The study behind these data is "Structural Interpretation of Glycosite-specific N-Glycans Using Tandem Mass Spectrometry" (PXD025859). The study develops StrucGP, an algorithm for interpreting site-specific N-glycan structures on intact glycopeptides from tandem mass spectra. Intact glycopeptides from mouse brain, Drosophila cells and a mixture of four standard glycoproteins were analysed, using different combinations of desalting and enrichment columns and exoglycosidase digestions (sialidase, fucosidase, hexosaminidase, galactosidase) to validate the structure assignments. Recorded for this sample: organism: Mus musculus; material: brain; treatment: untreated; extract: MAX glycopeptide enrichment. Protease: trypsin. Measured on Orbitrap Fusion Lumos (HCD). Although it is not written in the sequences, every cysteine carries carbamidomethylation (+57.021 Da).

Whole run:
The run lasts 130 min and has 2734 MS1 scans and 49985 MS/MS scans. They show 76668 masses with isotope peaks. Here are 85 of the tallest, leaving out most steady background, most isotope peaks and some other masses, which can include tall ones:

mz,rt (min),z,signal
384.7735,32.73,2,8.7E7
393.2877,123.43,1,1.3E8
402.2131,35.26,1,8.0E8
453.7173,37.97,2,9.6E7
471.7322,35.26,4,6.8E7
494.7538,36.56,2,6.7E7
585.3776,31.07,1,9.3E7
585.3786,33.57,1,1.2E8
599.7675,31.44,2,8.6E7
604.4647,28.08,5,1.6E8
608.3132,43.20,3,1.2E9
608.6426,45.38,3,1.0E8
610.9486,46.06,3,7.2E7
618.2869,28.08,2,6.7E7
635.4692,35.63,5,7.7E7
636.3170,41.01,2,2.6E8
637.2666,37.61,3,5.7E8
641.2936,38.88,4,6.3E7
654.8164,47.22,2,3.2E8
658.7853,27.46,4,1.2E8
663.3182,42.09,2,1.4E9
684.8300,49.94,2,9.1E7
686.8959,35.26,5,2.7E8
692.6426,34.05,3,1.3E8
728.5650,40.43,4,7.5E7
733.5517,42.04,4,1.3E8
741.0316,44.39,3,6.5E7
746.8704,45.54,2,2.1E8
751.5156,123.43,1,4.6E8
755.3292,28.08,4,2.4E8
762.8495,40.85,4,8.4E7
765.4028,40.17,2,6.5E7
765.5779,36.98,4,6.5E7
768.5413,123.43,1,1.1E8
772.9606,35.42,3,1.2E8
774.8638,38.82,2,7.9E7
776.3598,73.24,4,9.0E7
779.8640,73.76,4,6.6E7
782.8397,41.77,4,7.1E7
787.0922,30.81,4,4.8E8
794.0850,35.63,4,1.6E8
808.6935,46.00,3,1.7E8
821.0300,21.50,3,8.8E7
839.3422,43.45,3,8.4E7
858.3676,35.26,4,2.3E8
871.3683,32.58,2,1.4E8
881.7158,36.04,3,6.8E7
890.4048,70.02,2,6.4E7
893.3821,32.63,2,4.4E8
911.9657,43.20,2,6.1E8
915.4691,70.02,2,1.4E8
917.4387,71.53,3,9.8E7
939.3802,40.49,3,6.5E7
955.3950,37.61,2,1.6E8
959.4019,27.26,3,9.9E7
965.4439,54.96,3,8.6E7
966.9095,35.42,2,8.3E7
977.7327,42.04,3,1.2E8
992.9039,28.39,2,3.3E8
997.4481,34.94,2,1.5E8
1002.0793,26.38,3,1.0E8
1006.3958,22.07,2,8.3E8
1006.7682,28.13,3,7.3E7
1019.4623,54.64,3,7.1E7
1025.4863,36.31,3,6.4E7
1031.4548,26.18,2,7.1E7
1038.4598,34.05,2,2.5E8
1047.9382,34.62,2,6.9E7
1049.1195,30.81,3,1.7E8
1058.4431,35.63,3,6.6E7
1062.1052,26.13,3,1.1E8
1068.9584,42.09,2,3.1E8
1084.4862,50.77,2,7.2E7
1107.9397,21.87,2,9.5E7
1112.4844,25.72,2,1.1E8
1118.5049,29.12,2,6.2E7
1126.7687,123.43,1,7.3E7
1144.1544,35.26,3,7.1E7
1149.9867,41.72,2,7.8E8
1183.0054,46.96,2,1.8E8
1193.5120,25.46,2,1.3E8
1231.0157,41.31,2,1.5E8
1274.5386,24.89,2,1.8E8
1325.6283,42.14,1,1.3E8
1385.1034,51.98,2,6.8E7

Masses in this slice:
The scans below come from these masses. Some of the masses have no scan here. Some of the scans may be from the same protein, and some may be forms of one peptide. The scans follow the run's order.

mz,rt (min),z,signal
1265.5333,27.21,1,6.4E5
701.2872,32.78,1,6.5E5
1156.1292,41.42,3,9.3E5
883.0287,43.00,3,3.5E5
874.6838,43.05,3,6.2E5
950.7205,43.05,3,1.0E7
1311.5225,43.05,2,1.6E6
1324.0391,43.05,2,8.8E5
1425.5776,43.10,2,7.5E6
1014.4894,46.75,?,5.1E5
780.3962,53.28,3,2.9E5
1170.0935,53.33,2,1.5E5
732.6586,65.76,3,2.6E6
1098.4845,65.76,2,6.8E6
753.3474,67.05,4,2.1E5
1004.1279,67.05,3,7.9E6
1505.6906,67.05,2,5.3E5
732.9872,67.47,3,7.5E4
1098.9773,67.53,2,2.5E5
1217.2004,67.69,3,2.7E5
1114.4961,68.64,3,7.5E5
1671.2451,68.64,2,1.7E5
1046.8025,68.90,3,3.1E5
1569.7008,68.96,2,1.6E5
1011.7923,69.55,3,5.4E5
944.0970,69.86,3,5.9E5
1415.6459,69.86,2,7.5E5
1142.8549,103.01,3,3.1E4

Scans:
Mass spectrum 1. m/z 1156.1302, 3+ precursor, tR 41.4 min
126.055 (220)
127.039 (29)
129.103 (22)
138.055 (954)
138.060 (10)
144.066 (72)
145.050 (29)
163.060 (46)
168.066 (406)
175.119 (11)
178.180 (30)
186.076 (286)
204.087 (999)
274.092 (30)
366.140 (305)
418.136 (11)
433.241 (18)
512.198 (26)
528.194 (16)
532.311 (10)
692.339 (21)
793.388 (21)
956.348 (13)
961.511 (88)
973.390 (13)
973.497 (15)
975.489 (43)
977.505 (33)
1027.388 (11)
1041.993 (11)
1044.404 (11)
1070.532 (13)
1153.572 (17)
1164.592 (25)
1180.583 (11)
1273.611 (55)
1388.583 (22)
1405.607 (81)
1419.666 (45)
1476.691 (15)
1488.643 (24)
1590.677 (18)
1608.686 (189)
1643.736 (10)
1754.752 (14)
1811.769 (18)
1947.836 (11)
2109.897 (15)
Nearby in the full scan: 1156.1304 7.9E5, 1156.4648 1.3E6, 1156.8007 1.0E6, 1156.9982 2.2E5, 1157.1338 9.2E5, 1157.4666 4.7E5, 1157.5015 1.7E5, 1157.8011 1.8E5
Possible sequences:
#1 DYGNYTCVATNK, glycosylated (about 2061 Da of glycan, composition uncertain), 0.90
Protein: Opioid-binding protein/cell adhesion molecule (OPCML, P11834, Bos taurus)
Identified fragments:
126.055 (220) ?
127.039 (29) ?
129.103 (22) y1-H2O
138.055 (954) HexNAc fragment
138.060 (10) ?
144.066 (72) HexNAc fragment
145.050 (29) ?
163.060 (46) ?
168.066 (406) HexNAc-2H2O
175.119 (11) ?
178.180 (30) ?
186.076 (286) HexNAc-H2O
204.087 (999) HexNAc
274.092 (30) ?
366.140 (305) HexHexNAc
418.136 (11) ?
433.241 (18) y4
512.198 (26) HexHexNAcFuc
528.194 (16) Hex2HexNAc
532.311 (10) y5
692.339 (21) y6
793.388 (21) y7
956.348 (13) b8-NH3
961.511 (88) ?
973.390 (13) ?
973.497 (15) ?
975.489 (43) ?
977.505 (33) ?
1027.388 (11) b9-NH3
1041.993 (11) ?
1044.404 (11) b9
1070.532 (13) ?
1153.572 (17) ?
1164.592 (25) ?
1180.583 (11) ?
1273.611 (55) ?
1388.583 (22) ?
1405.607 (81) Y0
1419.666 (45) ?
1476.691 (15) ?
1488.643 (24) ?
1590.677 (18) ?
1608.686 (189) Y1
1643.736 (10) ?
1754.752 (14) Y1+Fuc
1811.769 (18) Y2
1947.836 (11) ?
2109.897 (15) ?

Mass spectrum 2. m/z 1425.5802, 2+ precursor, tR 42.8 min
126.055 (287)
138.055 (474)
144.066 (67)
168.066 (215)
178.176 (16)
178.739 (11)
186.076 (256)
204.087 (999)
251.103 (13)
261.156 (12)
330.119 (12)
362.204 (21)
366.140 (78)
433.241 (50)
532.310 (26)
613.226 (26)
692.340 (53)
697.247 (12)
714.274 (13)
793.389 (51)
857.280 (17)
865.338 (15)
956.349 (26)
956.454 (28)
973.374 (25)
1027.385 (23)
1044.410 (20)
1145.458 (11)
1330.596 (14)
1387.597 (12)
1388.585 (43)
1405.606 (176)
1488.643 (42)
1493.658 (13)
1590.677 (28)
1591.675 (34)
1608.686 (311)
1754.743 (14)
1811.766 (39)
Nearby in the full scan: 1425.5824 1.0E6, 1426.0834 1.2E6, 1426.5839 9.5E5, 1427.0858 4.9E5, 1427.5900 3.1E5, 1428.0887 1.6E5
Possible sequences:
#1 DYGN(HexNAc4Hex3Fuc1)YTCVATNK, 0.90
Protein: Opioid-binding protein/cell adhesion molecule (OPCML, P11834, Bos taurus)
Identified fragments:
126.055 (287) ?
138.055 (474) HexNAc fragment
144.066 (67) HexNAc fragment
168.066 (215) HexNAc-2H2O
178.176 (16) ?
178.739 (11) ?
186.076 (256) HexNAc-H2O
204.087 (999) HexNAc
251.103 (13) a2
261.156 (12) y2
330.119 (12) ?
362.204 (21) y3
366.140 (78) HexHexNAc
433.241 (50) y4
532.310 (26) y5
613.226 (26) b5
692.340 (53) y6
697.247 (12) b6-NH3
714.274 (13) b6
793.389 (51) y7
857.280 (17) b7-NH3
865.338 (15) ?
956.349 (26) b8-NH3
956.454 (28) y8
973.374 (25) b8
1027.385 (23) b9-NH3
1044.410 (20) b9
1145.458 (11) b10
1330.596 (14) ?
1387.597 (12) ?
1388.585 (43) ?
1405.606 (176) Y0
1488.643 (42) ?
1493.658 (13) ?
1590.677 (28) ?
1591.675 (34) ?
1608.686 (311) Y1
1754.743 (14) Y1+Fuc
1811.766 (39) Y2

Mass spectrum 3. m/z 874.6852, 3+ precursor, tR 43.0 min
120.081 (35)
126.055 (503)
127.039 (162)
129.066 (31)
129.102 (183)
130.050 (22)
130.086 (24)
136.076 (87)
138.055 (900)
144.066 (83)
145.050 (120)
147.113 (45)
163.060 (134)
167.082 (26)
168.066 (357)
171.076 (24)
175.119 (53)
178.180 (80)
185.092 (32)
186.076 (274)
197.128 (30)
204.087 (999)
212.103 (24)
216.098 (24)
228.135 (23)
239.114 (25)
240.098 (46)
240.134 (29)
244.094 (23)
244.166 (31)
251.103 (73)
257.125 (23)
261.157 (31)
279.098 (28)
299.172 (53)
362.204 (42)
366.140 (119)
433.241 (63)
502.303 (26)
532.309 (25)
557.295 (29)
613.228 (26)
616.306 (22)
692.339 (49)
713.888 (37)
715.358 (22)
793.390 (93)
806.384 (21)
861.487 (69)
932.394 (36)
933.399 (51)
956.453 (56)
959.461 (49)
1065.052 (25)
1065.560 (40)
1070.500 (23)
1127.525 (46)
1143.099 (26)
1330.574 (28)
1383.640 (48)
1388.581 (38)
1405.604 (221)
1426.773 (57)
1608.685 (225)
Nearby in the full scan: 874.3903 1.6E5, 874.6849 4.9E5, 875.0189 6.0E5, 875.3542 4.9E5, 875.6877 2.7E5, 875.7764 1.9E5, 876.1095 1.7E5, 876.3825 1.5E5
Possible sequences:
#1 DYGN(HexNAc2Hex5)YTCVATNK, 0.90
Protein: Opioid-binding protein/cell adhesion molecule (OPCML, P11834, Bos taurus)
Identified fragments:
120.081 (35) ?
126.055 (503) ?
127.039 (162) ?
129.066 (31) ?
129.102 (183) y1-H2O
130.050 (22) ?
130.086 (24) y1-NH3
136.076 (87) imm Y
138.055 (900) HexNAc fragment
144.066 (83) HexNAc fragment
145.050 (120) ?
147.113 (45) y1
163.060 (134) ?
167.082 (26) ?
168.066 (357) HexNAc-2H2O
171.076 (24) ?
175.119 (53) ?
178.180 (80) ?
185.092 (32) ?
186.076 (274) HexNAc-H2O
197.128 (30) ?
204.087 (999) HexNAc
212.103 (24) ?
216.098 (24) int. TN
228.135 (23) ?
239.114 (25) ?
240.098 (46) ?
240.134 (29) ?
244.094 (23) ?
244.166 (31) ?
251.103 (73) a2
257.125 (23) ?
261.157 (31) y2
279.098 (28) b2
299.172 (53) ?
362.204 (42) y3
366.140 (119) HexHexNAc
433.241 (63) y4
502.303 (26) ?
532.309 (25) y5
557.295 (29) ?
613.228 (26) b5
616.306 (22) ?
692.339 (49) y6
713.888 (37) ?
715.358 (22) ?
793.390 (93) y7
806.384 (21) ?
861.487 (69) ?
932.394 (36) ?
933.399 (51) ?
956.453 (56) y8
959.461 (49) ?
1065.052 (25) ?
1065.560 (40) ?
1070.500 (23) y9
1127.525 (46) y10
1143.099 (26) ?
1330.574 (28) ?
1383.640 (48) ?
1388.581 (38) ?
1405.604 (221) Y0
1426.773 (57) ?
1608.685 (225) Y1

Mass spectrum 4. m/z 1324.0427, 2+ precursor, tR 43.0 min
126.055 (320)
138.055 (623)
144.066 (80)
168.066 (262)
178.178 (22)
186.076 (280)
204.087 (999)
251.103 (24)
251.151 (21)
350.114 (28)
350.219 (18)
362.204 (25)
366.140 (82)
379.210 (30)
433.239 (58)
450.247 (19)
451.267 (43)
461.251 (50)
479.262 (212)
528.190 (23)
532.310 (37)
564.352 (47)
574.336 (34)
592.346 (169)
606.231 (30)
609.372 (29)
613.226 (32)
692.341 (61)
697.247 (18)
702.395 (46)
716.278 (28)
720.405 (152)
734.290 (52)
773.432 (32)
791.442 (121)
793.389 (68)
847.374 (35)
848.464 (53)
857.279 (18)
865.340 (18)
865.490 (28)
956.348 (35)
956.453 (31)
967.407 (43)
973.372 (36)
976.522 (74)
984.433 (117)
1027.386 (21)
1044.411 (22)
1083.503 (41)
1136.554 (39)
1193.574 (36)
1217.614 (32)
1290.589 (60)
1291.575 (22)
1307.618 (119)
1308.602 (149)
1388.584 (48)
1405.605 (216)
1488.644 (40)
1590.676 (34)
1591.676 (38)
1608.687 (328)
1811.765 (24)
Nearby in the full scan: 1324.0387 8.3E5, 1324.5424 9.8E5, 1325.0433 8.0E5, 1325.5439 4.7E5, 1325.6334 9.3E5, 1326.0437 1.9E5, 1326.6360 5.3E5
Possible sequences:
#1 DYGN(HexNAc3Hex3Fuc1)YTCVATNK, 0.90
Protein: Opioid-binding protein/cell adhesion molecule (OPCML, P11834, Bos taurus)
Identified fragments:
126.055 (320) ?
138.055 (623) HexNAc fragment
144.066 (80) HexNAc fragment
168.066 (262) HexNAc-2H2O
178.178 (22) ?
186.076 (280) HexNAc-H2O
204.087 (999) HexNAc
251.103 (24) a2
251.151 (21) ?
350.114 (28) ?
350.219 (18) ?
362.204 (25) y3
366.140 (82) HexHexNAc
379.210 (30) ?
433.239 (58) y4
450.247 (19) ?
451.267 (43) ?
461.251 (50) ?
479.262 (212) ?
528.190 (23) Hex2HexNAc
532.310 (37) y5
564.352 (47) ?
574.336 (34) ?
592.346 (169) ?
606.231 (30) ?
609.372 (29) ?
613.226 (32) b5
692.341 (61) y6
697.247 (18) b6-NH3
702.395 (46) ?
716.278 (28) ?
720.405 (152) ?
734.290 (52) ?
773.432 (32) ?
791.442 (121) ?
793.389 (68) y7
847.374 (35) ?
848.464 (53) ?
857.279 (18) b7-NH3
865.340 (18) ?
865.490 (28) ?
956.348 (35) b8-NH3
956.453 (31) y8
967.407 (43) ?
973.372 (36) b8
976.522 (74) ?
984.433 (117) ?
1027.386 (21) b9-NH3
1044.411 (22) b9
1083.503 (41) ?
1136.554 (39) ?
1193.574 (36) ?
1217.614 (32) ?
1290.589 (60) y11
1291.575 (22) ?
1307.618 (119) ?
1308.602 (149) ?
1388.584 (48) ?
1405.605 (216) Y0
1488.644 (40) ?
1590.676 (34) ?
1591.676 (38) ?
1608.687 (328) Y1
1811.765 (24) Y2

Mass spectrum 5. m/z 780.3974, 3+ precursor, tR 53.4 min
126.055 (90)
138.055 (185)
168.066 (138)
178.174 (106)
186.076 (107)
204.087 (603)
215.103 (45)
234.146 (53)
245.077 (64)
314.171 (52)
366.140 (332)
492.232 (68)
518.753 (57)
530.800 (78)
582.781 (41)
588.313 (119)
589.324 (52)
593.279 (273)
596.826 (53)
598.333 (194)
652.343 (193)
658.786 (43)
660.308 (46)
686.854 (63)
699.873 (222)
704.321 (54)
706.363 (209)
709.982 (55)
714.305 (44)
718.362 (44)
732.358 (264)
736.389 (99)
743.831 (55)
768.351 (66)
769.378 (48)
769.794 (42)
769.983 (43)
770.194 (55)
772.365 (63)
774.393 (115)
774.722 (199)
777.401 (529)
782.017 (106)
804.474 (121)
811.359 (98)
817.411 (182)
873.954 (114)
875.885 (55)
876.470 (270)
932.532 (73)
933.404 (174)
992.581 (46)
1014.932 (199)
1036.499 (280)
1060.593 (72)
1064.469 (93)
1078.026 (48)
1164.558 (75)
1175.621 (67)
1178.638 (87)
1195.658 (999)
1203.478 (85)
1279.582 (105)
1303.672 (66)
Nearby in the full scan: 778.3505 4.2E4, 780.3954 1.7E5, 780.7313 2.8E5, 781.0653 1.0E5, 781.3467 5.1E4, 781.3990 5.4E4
Possible sequences:
#1 LAQIHIQQQDQCVAITEESK, 0.99
Protein: Dynactin subunit 3 (Dctn3, Q9Z0Y1)
Identified fragments:
126.055 (90) ?
138.055 (185) ?
168.066 (138) ?
178.174 (106) ?
186.076 (107) ?
204.087 (603) ?
215.103 (45) ?
234.146 (53) y2
245.077 (64) ?
314.171 (52) ?
366.140 (332) ?
492.232 (68) y4
518.753 (57) y9^2+
530.800 (78) b9^2+
582.781 (41) y10^2+
588.313 (119) b10^2+
589.324 (52) ?
593.279 (273) y5
596.826 (53) ?
598.333 (194) ?
652.343 (193) b11^2+
658.786 (43) ?
660.308 (46) ?
686.854 (63) ?
699.873 (222) ?
704.321 (54) y12^2+
706.363 (209) y6
709.982 (55) ?
714.305 (44) ?
718.362 (44) ?
732.358 (264) b12^2+
736.389 (99) ?
743.831 (55) ?
768.351 (66) y13^2+
769.378 (48) ?
769.794 (42) ?
769.983 (43) ?
770.194 (55) ?
772.365 (63) ?
774.393 (115) prec-H2O^3+
774.722 (199) prec-NH3^3+
777.401 (529) y7
782.017 (106) ?
804.474 (121) b7
811.359 (98) ?
817.411 (182) b14^2+
873.954 (114) b15^2+
875.885 (55) ?
876.470 (270) y8
932.532 (73) b8
933.404 (174) ?
992.581 (46) ?
1014.932 (199) ?
1036.499 (280) y9
1060.593 (72) b9
1064.469 (93) ?
1078.026 (48) y18^2+
1164.558 (75) y10
1175.621 (67) b10
1178.638 (87) ?
1195.658 (999) ?
1203.478 (85) ?
1279.582 (105) y11
1303.672 (66) b11

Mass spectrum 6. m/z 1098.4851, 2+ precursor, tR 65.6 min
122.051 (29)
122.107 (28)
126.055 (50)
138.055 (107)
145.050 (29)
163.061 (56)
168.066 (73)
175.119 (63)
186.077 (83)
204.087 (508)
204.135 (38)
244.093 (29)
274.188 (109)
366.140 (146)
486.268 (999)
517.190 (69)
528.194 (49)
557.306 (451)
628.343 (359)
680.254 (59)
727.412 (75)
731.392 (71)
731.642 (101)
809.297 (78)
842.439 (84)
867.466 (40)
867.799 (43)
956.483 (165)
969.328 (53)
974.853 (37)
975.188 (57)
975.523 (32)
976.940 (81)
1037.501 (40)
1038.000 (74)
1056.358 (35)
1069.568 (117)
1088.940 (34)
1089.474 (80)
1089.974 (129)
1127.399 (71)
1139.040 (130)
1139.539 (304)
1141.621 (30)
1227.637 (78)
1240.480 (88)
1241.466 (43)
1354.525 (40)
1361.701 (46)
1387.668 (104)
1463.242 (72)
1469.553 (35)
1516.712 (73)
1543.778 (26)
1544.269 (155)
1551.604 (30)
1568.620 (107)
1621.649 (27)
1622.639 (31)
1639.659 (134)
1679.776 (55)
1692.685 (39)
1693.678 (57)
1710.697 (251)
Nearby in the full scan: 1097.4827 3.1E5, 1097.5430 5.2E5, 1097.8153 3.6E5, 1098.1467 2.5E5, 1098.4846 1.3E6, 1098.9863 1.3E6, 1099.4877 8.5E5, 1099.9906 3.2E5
Possible sequences:
#1 DQSGEYECSALNDVAAPDVR, 0.99
Protein: Opioid-binding protein/cell adhesion molecule (OPCML, P11834, Bos taurus)
Identified fragments:
122.051 (29) ?
122.107 (28) ?
126.055 (50) ?
138.055 (107) ?
145.050 (29) ?
163.061 (56) ?
168.066 (73) ?
175.119 (63) y1
186.077 (83) ?
204.087 (508) ?
204.135 (38) ?
244.093 (29) b2
274.188 (109) y2
366.140 (146) ?
486.268 (999) y4
517.190 (69) b5
528.194 (49) ?
557.306 (451) y5
628.343 (359) y6
680.254 (59) b6
727.412 (75) y7
731.392 (71) ?
731.642 (101) ?
809.297 (78) b7
842.439 (84) y8
867.466 (40) ?
867.799 (43) ?
956.483 (165) y9
969.328 (53) b8
974.853 (37) ?
975.188 (57) ?
975.523 (32) ?
976.940 (81) y18^2+
1037.501 (40) ?
1038.000 (74) ?
1056.358 (35) b9
1069.568 (117) y10
1088.940 (34) ?
1089.474 (80) prec-H2O^2+
1089.974 (129) prec-NH3^2+
1127.399 (71) b10
1139.040 (130) ?
1139.539 (304) ?
1141.621 (30) ?
1227.637 (78) y12
1240.480 (88) b11
1241.466 (43) ?
1354.525 (40) b12
1361.701 (46) ?
1387.668 (104) y13
1463.242 (72) ?
1469.553 (35) b13
1516.712 (73) y14
1543.778 (26) ?
1544.269 (155) ?
1551.604 (30) b14-NH3
1568.620 (107) b14
1621.649 (27) b15-H2O
1622.639 (31) b15-NH3
1639.659 (134) b15
1679.776 (55) y15
1692.685 (39) b16-H2O
1693.678 (57) b16-NH3
1710.697 (251) b16

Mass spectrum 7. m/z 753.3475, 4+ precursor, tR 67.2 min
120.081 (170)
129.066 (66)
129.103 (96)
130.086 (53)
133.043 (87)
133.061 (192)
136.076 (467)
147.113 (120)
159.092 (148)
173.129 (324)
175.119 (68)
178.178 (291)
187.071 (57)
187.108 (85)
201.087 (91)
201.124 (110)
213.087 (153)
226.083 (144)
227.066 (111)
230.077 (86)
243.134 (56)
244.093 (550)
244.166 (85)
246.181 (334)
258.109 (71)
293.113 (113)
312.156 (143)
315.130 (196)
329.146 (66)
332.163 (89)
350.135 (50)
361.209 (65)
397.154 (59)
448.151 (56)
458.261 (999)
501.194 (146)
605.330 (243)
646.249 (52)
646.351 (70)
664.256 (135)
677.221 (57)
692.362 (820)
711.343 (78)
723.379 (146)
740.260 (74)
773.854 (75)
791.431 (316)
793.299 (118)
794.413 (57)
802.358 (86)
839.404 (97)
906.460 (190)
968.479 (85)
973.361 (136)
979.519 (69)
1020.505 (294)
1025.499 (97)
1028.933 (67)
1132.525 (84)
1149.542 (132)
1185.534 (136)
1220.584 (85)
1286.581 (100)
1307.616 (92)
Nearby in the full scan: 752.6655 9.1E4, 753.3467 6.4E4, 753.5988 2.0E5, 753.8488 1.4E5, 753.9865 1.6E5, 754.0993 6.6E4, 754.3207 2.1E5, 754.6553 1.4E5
Possible sequences:
#1 SIMIQNVDVYDEGPYTCSVQTDNHPK, 0.90
Protein: Opioid-binding protein/cell adhesion molecule (OPCML, P11834, Bos taurus)
Identified fragments:
120.081 (170) ?
129.066 (66) ?
129.103 (96) y1-H2O
130.086 (53) y1-NH3
133.043 (87) imm C(cam)
133.061 (192) ?
136.076 (467) imm Y
147.113 (120) y1
159.092 (148) ?
173.129 (324) a2
175.119 (68) ?
178.178 (291) ?
187.071 (57) ?
187.108 (85) ?
201.087 (91) ?
201.124 (110) b2
213.087 (153) ?
226.083 (144) ?
227.066 (111) ?
230.077 (86) ?
243.134 (56) ?
244.093 (550) ?
244.166 (85) y2
246.181 (334) ?
258.109 (71) ?
293.113 (113) ?
312.156 (143) ?
315.130 (196) ?
329.146 (66) ?
332.163 (89) b3
350.135 (50) ?
361.209 (65) ?
397.154 (59) ?
448.151 (56) ?
458.261 (999) ?
501.194 (146) ?
605.330 (243) ?
646.249 (52) ?
646.351 (70) ?
664.256 (135) ?
677.221 (57) ?
692.362 (820) ?
711.343 (78) y6
723.379 (146) ?
740.260 (74) ?
773.854 (75) y13^2+
791.431 (316) ?
793.299 (118) ?
794.413 (57) ?
802.358 (86) y14^2+
839.404 (97) y7
906.460 (190) ?
968.479 (85) ?
973.361 (136) ?
979.519 (69) ?
1020.505 (294) ?
1025.499 (97) y9
1028.933 (67) ?
1132.525 (84) ?
1149.542 (132) ?
1185.534 (136) y10
1220.584 (85) ?
1286.581 (100) y11
1307.616 (92) ?

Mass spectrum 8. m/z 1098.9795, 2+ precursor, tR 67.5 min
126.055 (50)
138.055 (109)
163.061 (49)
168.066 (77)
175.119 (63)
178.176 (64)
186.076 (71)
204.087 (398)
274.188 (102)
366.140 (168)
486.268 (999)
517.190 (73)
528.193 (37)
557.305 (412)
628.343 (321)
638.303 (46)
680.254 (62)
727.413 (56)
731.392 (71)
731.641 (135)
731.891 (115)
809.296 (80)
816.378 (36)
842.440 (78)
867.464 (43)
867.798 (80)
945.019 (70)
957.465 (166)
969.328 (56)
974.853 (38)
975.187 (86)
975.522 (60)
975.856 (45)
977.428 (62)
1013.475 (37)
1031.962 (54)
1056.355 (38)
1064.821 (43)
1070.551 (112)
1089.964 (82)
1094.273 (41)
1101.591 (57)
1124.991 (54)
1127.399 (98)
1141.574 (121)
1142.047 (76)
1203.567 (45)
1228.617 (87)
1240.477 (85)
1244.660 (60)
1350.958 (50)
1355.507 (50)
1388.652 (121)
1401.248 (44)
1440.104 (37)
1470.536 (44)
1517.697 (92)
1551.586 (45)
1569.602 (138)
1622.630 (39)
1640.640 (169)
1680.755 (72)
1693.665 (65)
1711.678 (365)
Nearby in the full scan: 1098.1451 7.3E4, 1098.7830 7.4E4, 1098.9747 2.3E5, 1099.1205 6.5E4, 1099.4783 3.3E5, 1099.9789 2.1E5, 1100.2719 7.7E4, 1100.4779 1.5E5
Relative to scan 6, this peptide measures about 0.99 Da heavier. Recurring here: that scan's b11, y1, y2, y4, y5, y6, y7 and y8. Moved by the same mass: scan 6's b12 to 1355.507, b13 to 1470.536, b14 to 1569.602, b15 to 1640.640, b16 to 1711.678.
Possible sequences:
#1 DQSGEYECSALN(deam)DVAAPDVR, 0.99
Protein: Opioid-binding protein/cell adhesion molecule (OPCML, P11834, Bos taurus)
Identified fragments:
126.055 (50) ?
138.055 (109) ?
163.061 (49) ?
168.066 (77) ?
175.119 (63) y1
178.176 (64) ?
186.076 (71) ?
204.087 (398) ?
274.188 (102) y2
366.140 (168) ?
486.268 (999) y4
517.190 (73) b5
528.193 (37) ?
557.305 (412) y5
628.343 (321) y6
638.303 (46) ?
680.254 (62) b6
727.413 (56) y7
731.392 (71) ?
731.641 (135) ?
731.891 (115) ?
809.296 (80) b7
816.378 (36) ?
842.440 (78) y8
867.464 (43) ?
867.798 (80) ?
945.019 (70) ?
957.465 (166) y9
969.328 (56) b8
974.853 (38) ?
975.187 (86) ?
975.522 (60) ?
975.856 (45) ?
977.428 (62) y18^2+
1013.475 (37) ?
1031.962 (54) ?
1056.355 (38) b9
1064.821 (43) ?
1070.551 (112) y10
1089.964 (82) prec-H2O^2+
1094.273 (41) ?
1101.591 (57) ?
1124.991 (54) ?
1127.399 (98) b10
1141.574 (121) ?
1142.047 (76) ?
1203.567 (45) ?
1228.617 (87) y12
1240.477 (85) b11
1244.660 (60) ?
1350.958 (50) ?
1355.507 (50) b12
1388.652 (121) y13
1401.248 (44) ?
1440.104 (37) ?
1470.536 (44) b13
1517.697 (92) y14
1551.586 (45) b14-H2O
1569.602 (138) b14
1622.630 (39) b15-H2O
1640.640 (169) b15
1680.755 (72) y15
1693.665 (65) b16-H2O
1711.678 (365) b16

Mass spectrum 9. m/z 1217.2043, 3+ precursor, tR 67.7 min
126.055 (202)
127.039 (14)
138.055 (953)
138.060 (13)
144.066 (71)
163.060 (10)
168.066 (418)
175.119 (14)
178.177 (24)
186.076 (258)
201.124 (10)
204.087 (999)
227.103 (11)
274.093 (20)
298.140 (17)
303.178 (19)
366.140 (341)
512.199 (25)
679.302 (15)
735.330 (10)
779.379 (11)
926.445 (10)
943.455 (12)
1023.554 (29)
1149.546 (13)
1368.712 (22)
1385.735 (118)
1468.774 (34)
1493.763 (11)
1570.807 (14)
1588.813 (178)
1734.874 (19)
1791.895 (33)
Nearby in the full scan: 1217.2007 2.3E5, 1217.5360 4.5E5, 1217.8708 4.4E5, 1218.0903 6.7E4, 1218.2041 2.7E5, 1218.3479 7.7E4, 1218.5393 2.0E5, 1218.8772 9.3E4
Possible sequences: none found

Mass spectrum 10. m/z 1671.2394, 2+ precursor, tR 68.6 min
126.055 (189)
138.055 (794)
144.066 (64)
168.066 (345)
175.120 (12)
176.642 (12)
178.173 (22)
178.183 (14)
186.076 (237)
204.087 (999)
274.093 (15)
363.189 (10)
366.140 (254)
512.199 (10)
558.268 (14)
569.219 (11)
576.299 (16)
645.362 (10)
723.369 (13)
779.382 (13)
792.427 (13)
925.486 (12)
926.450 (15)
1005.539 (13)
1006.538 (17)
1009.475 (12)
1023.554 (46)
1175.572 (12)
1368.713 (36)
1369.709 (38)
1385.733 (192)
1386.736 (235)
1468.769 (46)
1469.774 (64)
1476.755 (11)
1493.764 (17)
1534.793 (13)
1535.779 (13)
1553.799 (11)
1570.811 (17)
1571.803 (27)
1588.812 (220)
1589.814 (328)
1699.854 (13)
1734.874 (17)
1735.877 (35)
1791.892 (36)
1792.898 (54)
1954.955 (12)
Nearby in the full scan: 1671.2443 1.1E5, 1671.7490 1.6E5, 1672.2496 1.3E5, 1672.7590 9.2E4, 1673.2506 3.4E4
Possible sequences:
#1 LSTLTFFNVSEK carrying about 1956 Da of N-glycan of unsettled composition, 0.90
Protein: Opioid-binding protein/cell adhesion molecule (OPCML, P11834, Bos taurus)
Identified fragments:
126.055 (189) ?
138.055 (794) HexNAc fragment
144.066 (64) HexNAc fragment
168.066 (345) HexNAc-2H2O
175.120 (12) ?
176.642 (12) ?
178.173 (22) ?
178.183 (14) ?
186.076 (237) HexNAc-H2O
204.087 (999) HexNAc
274.093 (15) ?
363.189 (10) y3
366.140 (254) HexHexNAc
512.199 (10) HexHexNAcFuc
558.268 (14) ?
569.219 (11) ?
576.299 (16) y5
645.362 (10) b6-H2O
723.369 (13) y6
779.382 (13) ?
792.427 (13) b7-H2O
925.486 (12) ?
926.450 (15) ?
1005.539 (13) b9-H2O
1006.538 (17) b9-NH3
1009.475 (12) ?
1023.554 (46) b9
1175.572 (12) ?
1368.713 (36) ?
1369.709 (38) ?
1385.733 (192) Y0
1386.736 (235) Y0 isotope
1468.769 (46) ?
1469.774 (64) ?
1476.755 (11) ?
1493.764 (17) ?
1534.793 (13) ?
1535.779 (13) ?
1553.799 (11) ?
1570.811 (17) ?
1571.803 (27) ?
1588.812 (220) Y1
1589.814 (328) Y1 isotope
1699.854 (13) ?
1734.874 (17) Y1+Fuc
1735.877 (35) Y1+Fuc isotope
1791.892 (36) Y2
1792.898 (54) Y2 isotope
1954.955 (12) ?

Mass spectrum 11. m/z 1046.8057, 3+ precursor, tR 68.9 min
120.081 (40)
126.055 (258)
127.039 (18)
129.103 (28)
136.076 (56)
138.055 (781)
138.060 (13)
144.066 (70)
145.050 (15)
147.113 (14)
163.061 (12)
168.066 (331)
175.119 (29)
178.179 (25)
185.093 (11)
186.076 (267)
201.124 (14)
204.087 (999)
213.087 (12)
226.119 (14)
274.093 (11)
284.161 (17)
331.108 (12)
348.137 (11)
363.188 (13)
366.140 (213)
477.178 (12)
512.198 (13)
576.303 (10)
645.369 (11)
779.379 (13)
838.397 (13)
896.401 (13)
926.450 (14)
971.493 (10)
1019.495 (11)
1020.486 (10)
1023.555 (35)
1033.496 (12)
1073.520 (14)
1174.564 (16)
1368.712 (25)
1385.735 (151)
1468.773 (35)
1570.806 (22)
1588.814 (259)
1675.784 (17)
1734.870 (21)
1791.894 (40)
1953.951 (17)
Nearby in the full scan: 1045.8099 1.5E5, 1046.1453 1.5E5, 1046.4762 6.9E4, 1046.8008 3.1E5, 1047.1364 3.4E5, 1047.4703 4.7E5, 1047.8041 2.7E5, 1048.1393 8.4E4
Possible sequences:
#1 LSTLTFFNVSEK plus an N-glycan near 1753 Da; its composition is open, 0.90
Protein: Opioid-binding protein/cell adhesion molecule (OPCML, P11834, Bos taurus)
Identified fragments:
120.081 (40) imm F
126.055 (258) ?
127.039 (18) ?
129.103 (28) y1-H2O
136.076 (56) ?
138.055 (781) HexNAc fragment
138.060 (13) ?
144.066 (70) HexNAc fragment
145.050 (15) ?
147.113 (14) y1
163.061 (12) ?
168.066 (331) HexNAc-2H2O
175.119 (29) ?
178.179 (25) ?
185.093 (11) ?
186.076 (267) HexNAc-H2O
201.124 (14) b2
204.087 (999) HexNAc
213.087 (12) ?
226.119 (14) ?
274.093 (11) ?
284.161 (17) b3-H2O
331.108 (12) ?
348.137 (11) ?
363.188 (13) y3
366.140 (213) HexHexNAc
477.178 (12) ?
512.198 (13) HexHexNAcFuc
576.303 (10) y5
645.369 (11) b6-H2O
779.379 (13) ?
838.397 (13) ?
896.401 (13) ?
926.450 (14) ?
971.493 (10) y8
1019.495 (11) ?
1020.486 (10) ?
1023.555 (35) b9
1033.496 (12) ?
1073.520 (14) ?
1174.564 (16) ?
1368.712 (25) ?
1385.735 (151) Y0
1468.773 (35) ?
1570.806 (22) ?
1588.814 (259) Y1
1675.784 (17) ?
1734.870 (21) Y1+Fuc
1791.894 (40) Y2
1953.951 (17) Y3

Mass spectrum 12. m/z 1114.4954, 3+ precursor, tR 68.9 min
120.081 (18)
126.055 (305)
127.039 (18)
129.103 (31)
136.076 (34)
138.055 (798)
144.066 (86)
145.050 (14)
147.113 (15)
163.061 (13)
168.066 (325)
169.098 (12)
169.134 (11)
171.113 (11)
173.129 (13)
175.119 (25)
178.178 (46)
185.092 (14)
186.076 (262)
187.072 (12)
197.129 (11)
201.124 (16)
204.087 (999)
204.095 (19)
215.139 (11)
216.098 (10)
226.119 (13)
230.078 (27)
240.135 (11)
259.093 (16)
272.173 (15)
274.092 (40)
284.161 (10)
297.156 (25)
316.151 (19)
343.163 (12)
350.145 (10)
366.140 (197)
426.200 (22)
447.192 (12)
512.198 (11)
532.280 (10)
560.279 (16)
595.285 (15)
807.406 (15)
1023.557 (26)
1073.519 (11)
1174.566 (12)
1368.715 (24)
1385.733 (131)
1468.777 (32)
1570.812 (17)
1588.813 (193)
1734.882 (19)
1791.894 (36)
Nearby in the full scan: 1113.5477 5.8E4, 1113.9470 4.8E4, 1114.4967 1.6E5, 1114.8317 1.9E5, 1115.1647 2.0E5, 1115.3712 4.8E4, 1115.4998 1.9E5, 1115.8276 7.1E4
Possible sequences:
#1 LSTLTFFNVSEK, glycosylated (about 1956 Da of glycan, composition uncertain), 0.90
Protein: Opioid-binding protein/cell adhesion molecule (OPCML, P11834, Bos taurus)
Identified fragments:
120.081 (18) imm F
126.055 (305) ?
127.039 (18) ?
129.103 (31) y1-H2O
136.076 (34) ?
138.055 (798) HexNAc fragment
144.066 (86) HexNAc fragment
145.050 (14) ?
147.113 (15) y1
163.061 (13) ?
168.066 (325) HexNAc-2H2O
169.098 (12) ?
169.134 (11) ?
171.113 (11) ?
173.129 (13) a2
175.119 (25) ?
178.178 (46) ?
185.092 (14) ?
186.076 (262) HexNAc-H2O
187.072 (12) ?
197.129 (11) int. TL-H2O
201.124 (16) b2
204.087 (999) HexNAc
204.095 (19) ?
215.139 (11) int. TL
216.098 (10) ?
226.119 (13) ?
230.078 (27) ?
240.135 (11) ?
259.093 (16) ?
272.173 (15) ?
274.092 (40) ?
284.161 (10) b3-H2O
297.156 (25) ?
316.151 (19) int. VSE
343.163 (12) ?
350.145 (10) ?
366.140 (197) HexHexNAc
426.200 (22) ?
447.192 (12) ?
512.198 (11) HexHexNAcFuc
532.280 (10) ?
560.279 (16) ?
595.285 (15) ?
807.406 (15) ?
1023.557 (26) b9
1073.519 (11) ?
1174.566 (12) ?
1368.715 (24) ?
1385.733 (131) Y0
1468.777 (32) ?
1570.812 (17) ?
1588.813 (193) Y1
1734.882 (19) Y1+Fuc
1791.894 (36) Y2

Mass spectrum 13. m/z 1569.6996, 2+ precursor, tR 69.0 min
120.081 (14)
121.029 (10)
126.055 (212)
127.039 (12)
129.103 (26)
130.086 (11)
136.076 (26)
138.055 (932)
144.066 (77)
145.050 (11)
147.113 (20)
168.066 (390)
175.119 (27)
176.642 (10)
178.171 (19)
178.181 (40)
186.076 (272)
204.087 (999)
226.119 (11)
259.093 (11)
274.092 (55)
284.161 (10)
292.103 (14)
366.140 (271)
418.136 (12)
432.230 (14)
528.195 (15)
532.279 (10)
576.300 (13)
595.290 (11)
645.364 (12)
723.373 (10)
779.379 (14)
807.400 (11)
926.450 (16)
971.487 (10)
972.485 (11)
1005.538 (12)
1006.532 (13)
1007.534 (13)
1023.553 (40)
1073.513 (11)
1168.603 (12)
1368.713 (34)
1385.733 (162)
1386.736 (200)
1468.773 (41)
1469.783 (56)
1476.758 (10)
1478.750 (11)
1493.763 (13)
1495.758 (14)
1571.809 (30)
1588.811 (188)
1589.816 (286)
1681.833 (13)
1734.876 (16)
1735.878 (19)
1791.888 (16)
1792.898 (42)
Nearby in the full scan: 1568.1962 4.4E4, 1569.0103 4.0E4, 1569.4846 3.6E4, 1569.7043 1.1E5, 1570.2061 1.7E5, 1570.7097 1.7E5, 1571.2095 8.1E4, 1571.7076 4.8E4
Possible sequences:
#1 LSTLTFFNVSEK carrying about 1753 Da of N-glycan of unsettled composition, 0.90
Protein: Opioid-binding protein/cell adhesion molecule (OPCML, P11834, Bos taurus)
Identified fragments:
120.081 (14) imm F
121.029 (10) ?
126.055 (212) ?
127.039 (12) ?
129.103 (26) y1-H2O
130.086 (11) y1-NH3
136.076 (26) ?
138.055 (932) HexNAc fragment
144.066 (77) HexNAc fragment
145.050 (11) ?
147.113 (20) y1
168.066 (390) HexNAc-2H2O
175.119 (27) ?
176.642 (10) ?
178.171 (19) ?
178.181 (40) ?
186.076 (272) HexNAc-H2O
204.087 (999) HexNAc
226.119 (11) ?
259.093 (11) ?
274.092 (55) ?
284.161 (10) b3-H2O
292.103 (14) ?
366.140 (271) HexHexNAc
418.136 (12) ?
432.230 (14) ?
528.195 (15) Hex2HexNAc
532.279 (10) ?
576.300 (13) y5
595.290 (11) ?
645.364 (12) b6-H2O
723.373 (10) y6
779.379 (14) ?
807.400 (11) ?
926.450 (16) ?
971.487 (10) y8
972.485 (11) y8 isotope
1005.538 (12) b9-H2O
1006.532 (13) b9-NH3
1007.534 (13) b9-NH3 isotope
1023.553 (40) b9
1073.513 (11) ?
1168.603 (12) ?
1368.713 (34) ?
1385.733 (162) Y0
1386.736 (200) Y0 isotope
1468.773 (41) ?
1469.783 (56) ?
1476.758 (10) ?
1478.750 (11) ?
1493.763 (13) ?
1495.758 (14) ?
1571.809 (30) ?
1588.811 (188) Y1
1589.816 (286) Y1 isotope
1681.833 (13) ?
1734.876 (16) Y1+Fuc
1735.878 (19) Y1+Fuc isotope
1791.888 (16) Y2
1792.898 (42) ?

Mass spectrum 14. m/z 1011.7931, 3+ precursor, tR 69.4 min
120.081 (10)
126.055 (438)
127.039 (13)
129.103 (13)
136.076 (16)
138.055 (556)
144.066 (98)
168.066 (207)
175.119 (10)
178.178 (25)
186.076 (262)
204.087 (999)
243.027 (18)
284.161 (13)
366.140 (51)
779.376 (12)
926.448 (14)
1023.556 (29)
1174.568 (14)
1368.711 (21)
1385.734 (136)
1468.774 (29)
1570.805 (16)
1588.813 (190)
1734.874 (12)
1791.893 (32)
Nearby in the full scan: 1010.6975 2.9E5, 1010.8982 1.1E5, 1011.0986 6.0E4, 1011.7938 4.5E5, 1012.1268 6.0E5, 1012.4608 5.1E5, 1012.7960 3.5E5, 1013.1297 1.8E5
Possible sequences: unidentified

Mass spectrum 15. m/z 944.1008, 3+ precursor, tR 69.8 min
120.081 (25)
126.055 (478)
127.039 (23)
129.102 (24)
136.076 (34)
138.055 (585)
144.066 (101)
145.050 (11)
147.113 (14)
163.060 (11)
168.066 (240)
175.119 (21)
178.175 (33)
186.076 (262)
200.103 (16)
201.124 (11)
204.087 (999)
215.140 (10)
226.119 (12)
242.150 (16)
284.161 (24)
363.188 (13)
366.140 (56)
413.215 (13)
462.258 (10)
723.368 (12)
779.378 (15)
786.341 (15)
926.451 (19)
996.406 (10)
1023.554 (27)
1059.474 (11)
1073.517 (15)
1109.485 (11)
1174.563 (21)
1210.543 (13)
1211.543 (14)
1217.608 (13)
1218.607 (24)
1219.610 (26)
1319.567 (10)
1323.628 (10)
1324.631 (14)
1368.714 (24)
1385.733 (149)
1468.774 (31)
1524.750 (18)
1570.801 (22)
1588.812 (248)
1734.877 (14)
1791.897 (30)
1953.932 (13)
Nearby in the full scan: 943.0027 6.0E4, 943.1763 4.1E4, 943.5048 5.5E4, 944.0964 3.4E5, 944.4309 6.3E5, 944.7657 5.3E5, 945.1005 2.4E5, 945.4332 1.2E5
Possible sequences:
#1 LSTLTFFNVSEK plus an N-glycan near 1445 Da; its composition is open, 0.90
Protein: Opioid-binding protein/cell adhesion molecule (OPCML, P11834, Bos taurus)
Identified fragments:
120.081 (25) imm F
126.055 (478) ?
127.039 (23) ?
129.102 (24) y1-H2O
136.076 (34) ?
138.055 (585) HexNAc fragment
144.066 (101) HexNAc fragment
145.050 (11) ?
147.113 (14) y1
163.060 (11) ?
168.066 (240) HexNAc-2H2O
175.119 (21) ?
178.175 (33) ?
186.076 (262) HexNAc-H2O
200.103 (16) ?
201.124 (11) b2
204.087 (999) HexNAc
215.140 (10) int. TL
226.119 (12) ?
242.150 (16) ?
284.161 (24) b3-H2O
363.188 (13) y3
366.140 (56) HexHexNAc
413.215 (13) ?
462.258 (10) y4
723.368 (12) y6
779.378 (15) ?
786.341 (15) ?
926.451 (19) ?
996.406 (10) ?
1023.554 (27) b9
1059.474 (11) ?
1073.517 (15) ?
1109.485 (11) ?
1174.563 (21) ?
1210.543 (13) ?
1211.543 (14) ?
1217.608 (13) ?
1218.607 (24) ?
1219.610 (26) ?
1319.567 (10) ?
1323.628 (10) ?
1324.631 (14) ?
1368.714 (24) ?
1385.733 (149) Y0
1468.774 (31) ?
1524.750 (18) ?
1570.801 (22) ?
1588.812 (248) Y1
1734.877 (14) Y1+Fuc
1791.897 (30) Y2
1953.932 (13) Y3

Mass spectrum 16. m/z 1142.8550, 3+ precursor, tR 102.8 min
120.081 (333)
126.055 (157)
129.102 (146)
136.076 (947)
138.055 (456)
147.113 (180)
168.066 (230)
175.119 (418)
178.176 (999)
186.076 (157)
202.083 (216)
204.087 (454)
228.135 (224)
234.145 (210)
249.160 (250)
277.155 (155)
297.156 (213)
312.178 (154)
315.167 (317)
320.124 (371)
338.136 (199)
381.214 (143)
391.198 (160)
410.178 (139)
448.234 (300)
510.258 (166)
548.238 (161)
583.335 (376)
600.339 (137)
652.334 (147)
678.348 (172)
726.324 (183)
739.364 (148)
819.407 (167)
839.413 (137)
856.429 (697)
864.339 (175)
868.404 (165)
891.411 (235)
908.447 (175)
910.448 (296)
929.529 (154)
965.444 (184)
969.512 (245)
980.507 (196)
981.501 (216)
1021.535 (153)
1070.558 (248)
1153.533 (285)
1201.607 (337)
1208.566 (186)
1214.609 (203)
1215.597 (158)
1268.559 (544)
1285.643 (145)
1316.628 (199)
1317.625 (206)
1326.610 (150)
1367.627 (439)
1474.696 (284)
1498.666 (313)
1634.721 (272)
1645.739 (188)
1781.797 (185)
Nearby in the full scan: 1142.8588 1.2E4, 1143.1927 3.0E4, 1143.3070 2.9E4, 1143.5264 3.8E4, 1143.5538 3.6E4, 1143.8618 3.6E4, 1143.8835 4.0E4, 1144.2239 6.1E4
Possible sequences:
#1 HGHLNVVGMVGSIDNDFCGTDMTIGTDSALHR, 0.90
Protein: ATP-dependent 6-phosphofructokinase (PFKP, E1BCW3, Bos taurus)
Identified fragments:
120.081 (333) imm F
126.055 (157) ?
129.102 (146) ?
136.076 (947) ?
138.055 (456) ?
147.113 (180) ?
168.066 (230) ?
175.119 (418) y1
178.176 (999) ?
186.076 (157) ?
202.083 (216) ?
204.087 (454) ?
228.135 (224) ?
234.145 (210) ?
249.160 (250) ?
277.155 (155) ?
297.156 (213) ?
312.178 (154) y2
315.167 (317) ?
320.124 (371) ?
338.136 (199) ?
381.214 (143) ?
391.198 (160) y7-H2O^2+
410.178 (139) ?
448.234 (300) ?
510.258 (166) ?
548.238 (161) ?
583.335 (376) y5
600.339 (137) ?
652.334 (147) ?
678.348 (172) ?
726.324 (183) ?
739.364 (148) ?
819.407 (167) ?
839.413 (137) ?
856.429 (697) y8
864.339 (175) ?
868.404 (165) ?
891.411 (235) ?
908.447 (175) ?
910.448 (296) ?
929.529 (154) ?
965.444 (184) ?
969.512 (245) y9
980.507 (196) ?
981.501 (216) ?
1021.535 (153) ?
1070.558 (248) y10
1153.533 (285) ?
1201.607 (337) y11
1208.566 (186) ?
1214.609 (203) ?
1215.597 (158) ?
1268.559 (544) ?
1285.643 (145) ?
1316.628 (199) y12
1317.625 (206) y12 isotope
1326.610 (150) ?
1367.627 (439) ?
1474.696 (284) y14
1498.666 (313) ?
1634.721 (272) y15
1645.739 (188) ?
1781.797 (185) y16

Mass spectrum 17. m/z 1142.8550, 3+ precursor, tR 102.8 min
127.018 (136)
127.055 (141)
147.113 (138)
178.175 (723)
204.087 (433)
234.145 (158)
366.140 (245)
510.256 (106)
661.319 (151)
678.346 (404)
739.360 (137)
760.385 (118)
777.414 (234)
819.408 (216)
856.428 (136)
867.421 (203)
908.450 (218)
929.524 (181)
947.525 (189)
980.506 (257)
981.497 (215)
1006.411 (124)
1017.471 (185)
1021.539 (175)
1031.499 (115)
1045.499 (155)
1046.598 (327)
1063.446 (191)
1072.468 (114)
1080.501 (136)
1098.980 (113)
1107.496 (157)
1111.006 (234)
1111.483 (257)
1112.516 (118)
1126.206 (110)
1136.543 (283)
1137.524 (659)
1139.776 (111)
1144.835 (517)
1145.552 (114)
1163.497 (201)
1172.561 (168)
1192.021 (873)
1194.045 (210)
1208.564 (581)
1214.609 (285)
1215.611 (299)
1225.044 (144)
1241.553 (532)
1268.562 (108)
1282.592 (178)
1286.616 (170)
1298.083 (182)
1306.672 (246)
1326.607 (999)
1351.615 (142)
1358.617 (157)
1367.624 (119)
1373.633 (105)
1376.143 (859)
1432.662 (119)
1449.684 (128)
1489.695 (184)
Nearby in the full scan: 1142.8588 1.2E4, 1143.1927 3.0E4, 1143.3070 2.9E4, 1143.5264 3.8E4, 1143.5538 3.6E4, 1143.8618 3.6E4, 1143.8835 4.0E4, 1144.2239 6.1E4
Possible sequences:
#1 HGHLNVVGMVGSIDNDFCGTDMTIGTDSALHR, 0.60
Protein: ATP-dependent 6-phosphofructokinase (PFKP, E1BCW3, Bos taurus), if the peptide is right
Identified fragments:
127.018 (136) ?
127.055 (141) ?
147.113 (138) ?
178.175 (723) ?
204.087 (433) ?
234.145 (158) ?
366.140 (245) ?
510.256 (106) ?
661.319 (151) ?
678.346 (404) ?
739.360 (137) ?
760.385 (118) ?
777.414 (234) ?
819.408 (216) ?
856.428 (136) y8
867.421 (203) ?
908.450 (218) ?
929.524 (181) ?
947.525 (189) ?
980.506 (257) ?
981.497 (215) ?
1006.411 (124) ?
1017.471 (185) ?
1021.539 (175) ?
1031.499 (115) ?
1045.499 (155) ?
1046.598 (327) ?
1063.446 (191) y19^2+
1072.468 (114) ?
1080.501 (136) ?
1098.980 (113) ?
1107.496 (157) ?
1111.006 (234) ?
1111.483 (257) y20-NH3^2+
1112.516 (118) ?
1126.206 (110) ?
1136.543 (283) ?
1137.524 (659) ?
1139.776 (111) ?
1144.835 (517) ?
1145.552 (114) ?
1163.497 (201) y21^2+
1172.561 (168) ?
1192.021 (873) y22^2+
1194.045 (210) ?
1208.564 (581) ?
1214.609 (285) ?
1215.611 (299) ?
1225.044 (144) ?
1241.553 (532) y23^2+
1268.562 (108) ?
1282.592 (178) ?
1286.616 (170) ?
1298.083 (182) y24-H2O^2+
1306.672 (246) ?
1326.607 (999) ?
1351.615 (142) ?
1358.617 (157) ?
1367.624 (119) ?
1373.633 (105) ?
1376.143 (859) ?
1432.662 (119) ?
1449.684 (128) ?
1489.695 (184) ?

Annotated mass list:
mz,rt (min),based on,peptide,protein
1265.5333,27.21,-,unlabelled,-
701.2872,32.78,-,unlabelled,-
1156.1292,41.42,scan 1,DYGNYTCVATNK plus an N-glycan near 2061 Da; its composition is open,OPCML
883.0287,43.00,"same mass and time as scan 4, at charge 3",DYGN(HexNAc3Hex3Fuc1)YTCVATNK,OPCML
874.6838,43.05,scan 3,DYGN(HexNAc2Hex5)YTCVATNK,OPCML
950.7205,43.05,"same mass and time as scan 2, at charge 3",DYGN(HexNAc4Hex3Fuc1)YTCVATNK,OPCML
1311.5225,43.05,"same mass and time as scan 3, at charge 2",DYGN(HexNAc2Hex5)YTCVATNK,OPCML
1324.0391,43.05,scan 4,DYGN(HexNAc3Hex3Fuc1)YTCVATNK,OPCML
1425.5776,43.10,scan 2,DYGN(HexNAc4Hex3Fuc1)YTCVATNK,OPCML
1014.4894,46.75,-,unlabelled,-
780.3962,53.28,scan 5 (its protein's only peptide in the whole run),LAQIHIQQQDQCVAITEESK,Dctn3 (rests on one peptide)
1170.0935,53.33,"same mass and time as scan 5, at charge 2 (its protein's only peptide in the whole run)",LAQIHIQQQDQCVAITEESK,Dctn3 (rests on one peptide)
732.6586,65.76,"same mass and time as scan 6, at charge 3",DQSGEYECSALNDVAAPDVR,OPCML
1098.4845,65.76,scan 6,DQSGEYECSALNDVAAPDVR,OPCML
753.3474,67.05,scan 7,SIMIQNVDVYDEGPYTCSVQTDNHPK,OPCML
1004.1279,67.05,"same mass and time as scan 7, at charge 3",SIMIQNVDVYDEGPYTCSVQTDNHPK,OPCML
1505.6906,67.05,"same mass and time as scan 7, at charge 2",SIMIQNVDVYDEGPYTCSVQTDNHPK,OPCML
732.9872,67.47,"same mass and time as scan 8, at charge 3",DQSGEYECSALN(deam)DVAAPDVR,OPCML
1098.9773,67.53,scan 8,DQSGEYECSALN(deam)DVAAPDVR,OPCML
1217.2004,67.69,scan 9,unlabelled,-
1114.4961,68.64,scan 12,"LSTLTFFNVSEK with an N-glycan of about 1956 Da, composition not settled",OPCML
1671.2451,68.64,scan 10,LSTLTFFNVSEK carrying about 1956 Da of N-glycan of unsettled composition,OPCML
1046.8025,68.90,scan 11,"LSTLTFFNVSEK, glycosylated (about 1753 Da of glycan, composition uncertain)",OPCML
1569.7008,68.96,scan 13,"LSTLTFFNVSEK with an N-glycan of about 1753 Da, composition not settled",OPCML
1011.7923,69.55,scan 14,unlabelled,-
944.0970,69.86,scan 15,"LSTLTFFNVSEK with an N-glycan of about 1445 Da, composition not settled",OPCML
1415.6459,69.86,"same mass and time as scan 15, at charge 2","LSTLTFFNVSEK with an N-glycan of about 1445 Da, composition not settled",OPCML
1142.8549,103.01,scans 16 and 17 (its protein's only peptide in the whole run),HGHLNVVGMVGSIDNDFCGTDMTIGTDSALHR,PFKP (rests on one peptide)

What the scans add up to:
- Scans 1, 2, 3, 4, 6, 7, 8, 10, 11, 12, 13 and 15: 4 peptides of Opioid-binding protein/cell adhesion molecule (OPCML, P11834, Bos taurus). These scans cover residues 99-124, 195-214 and 278-301 of its 345 residues.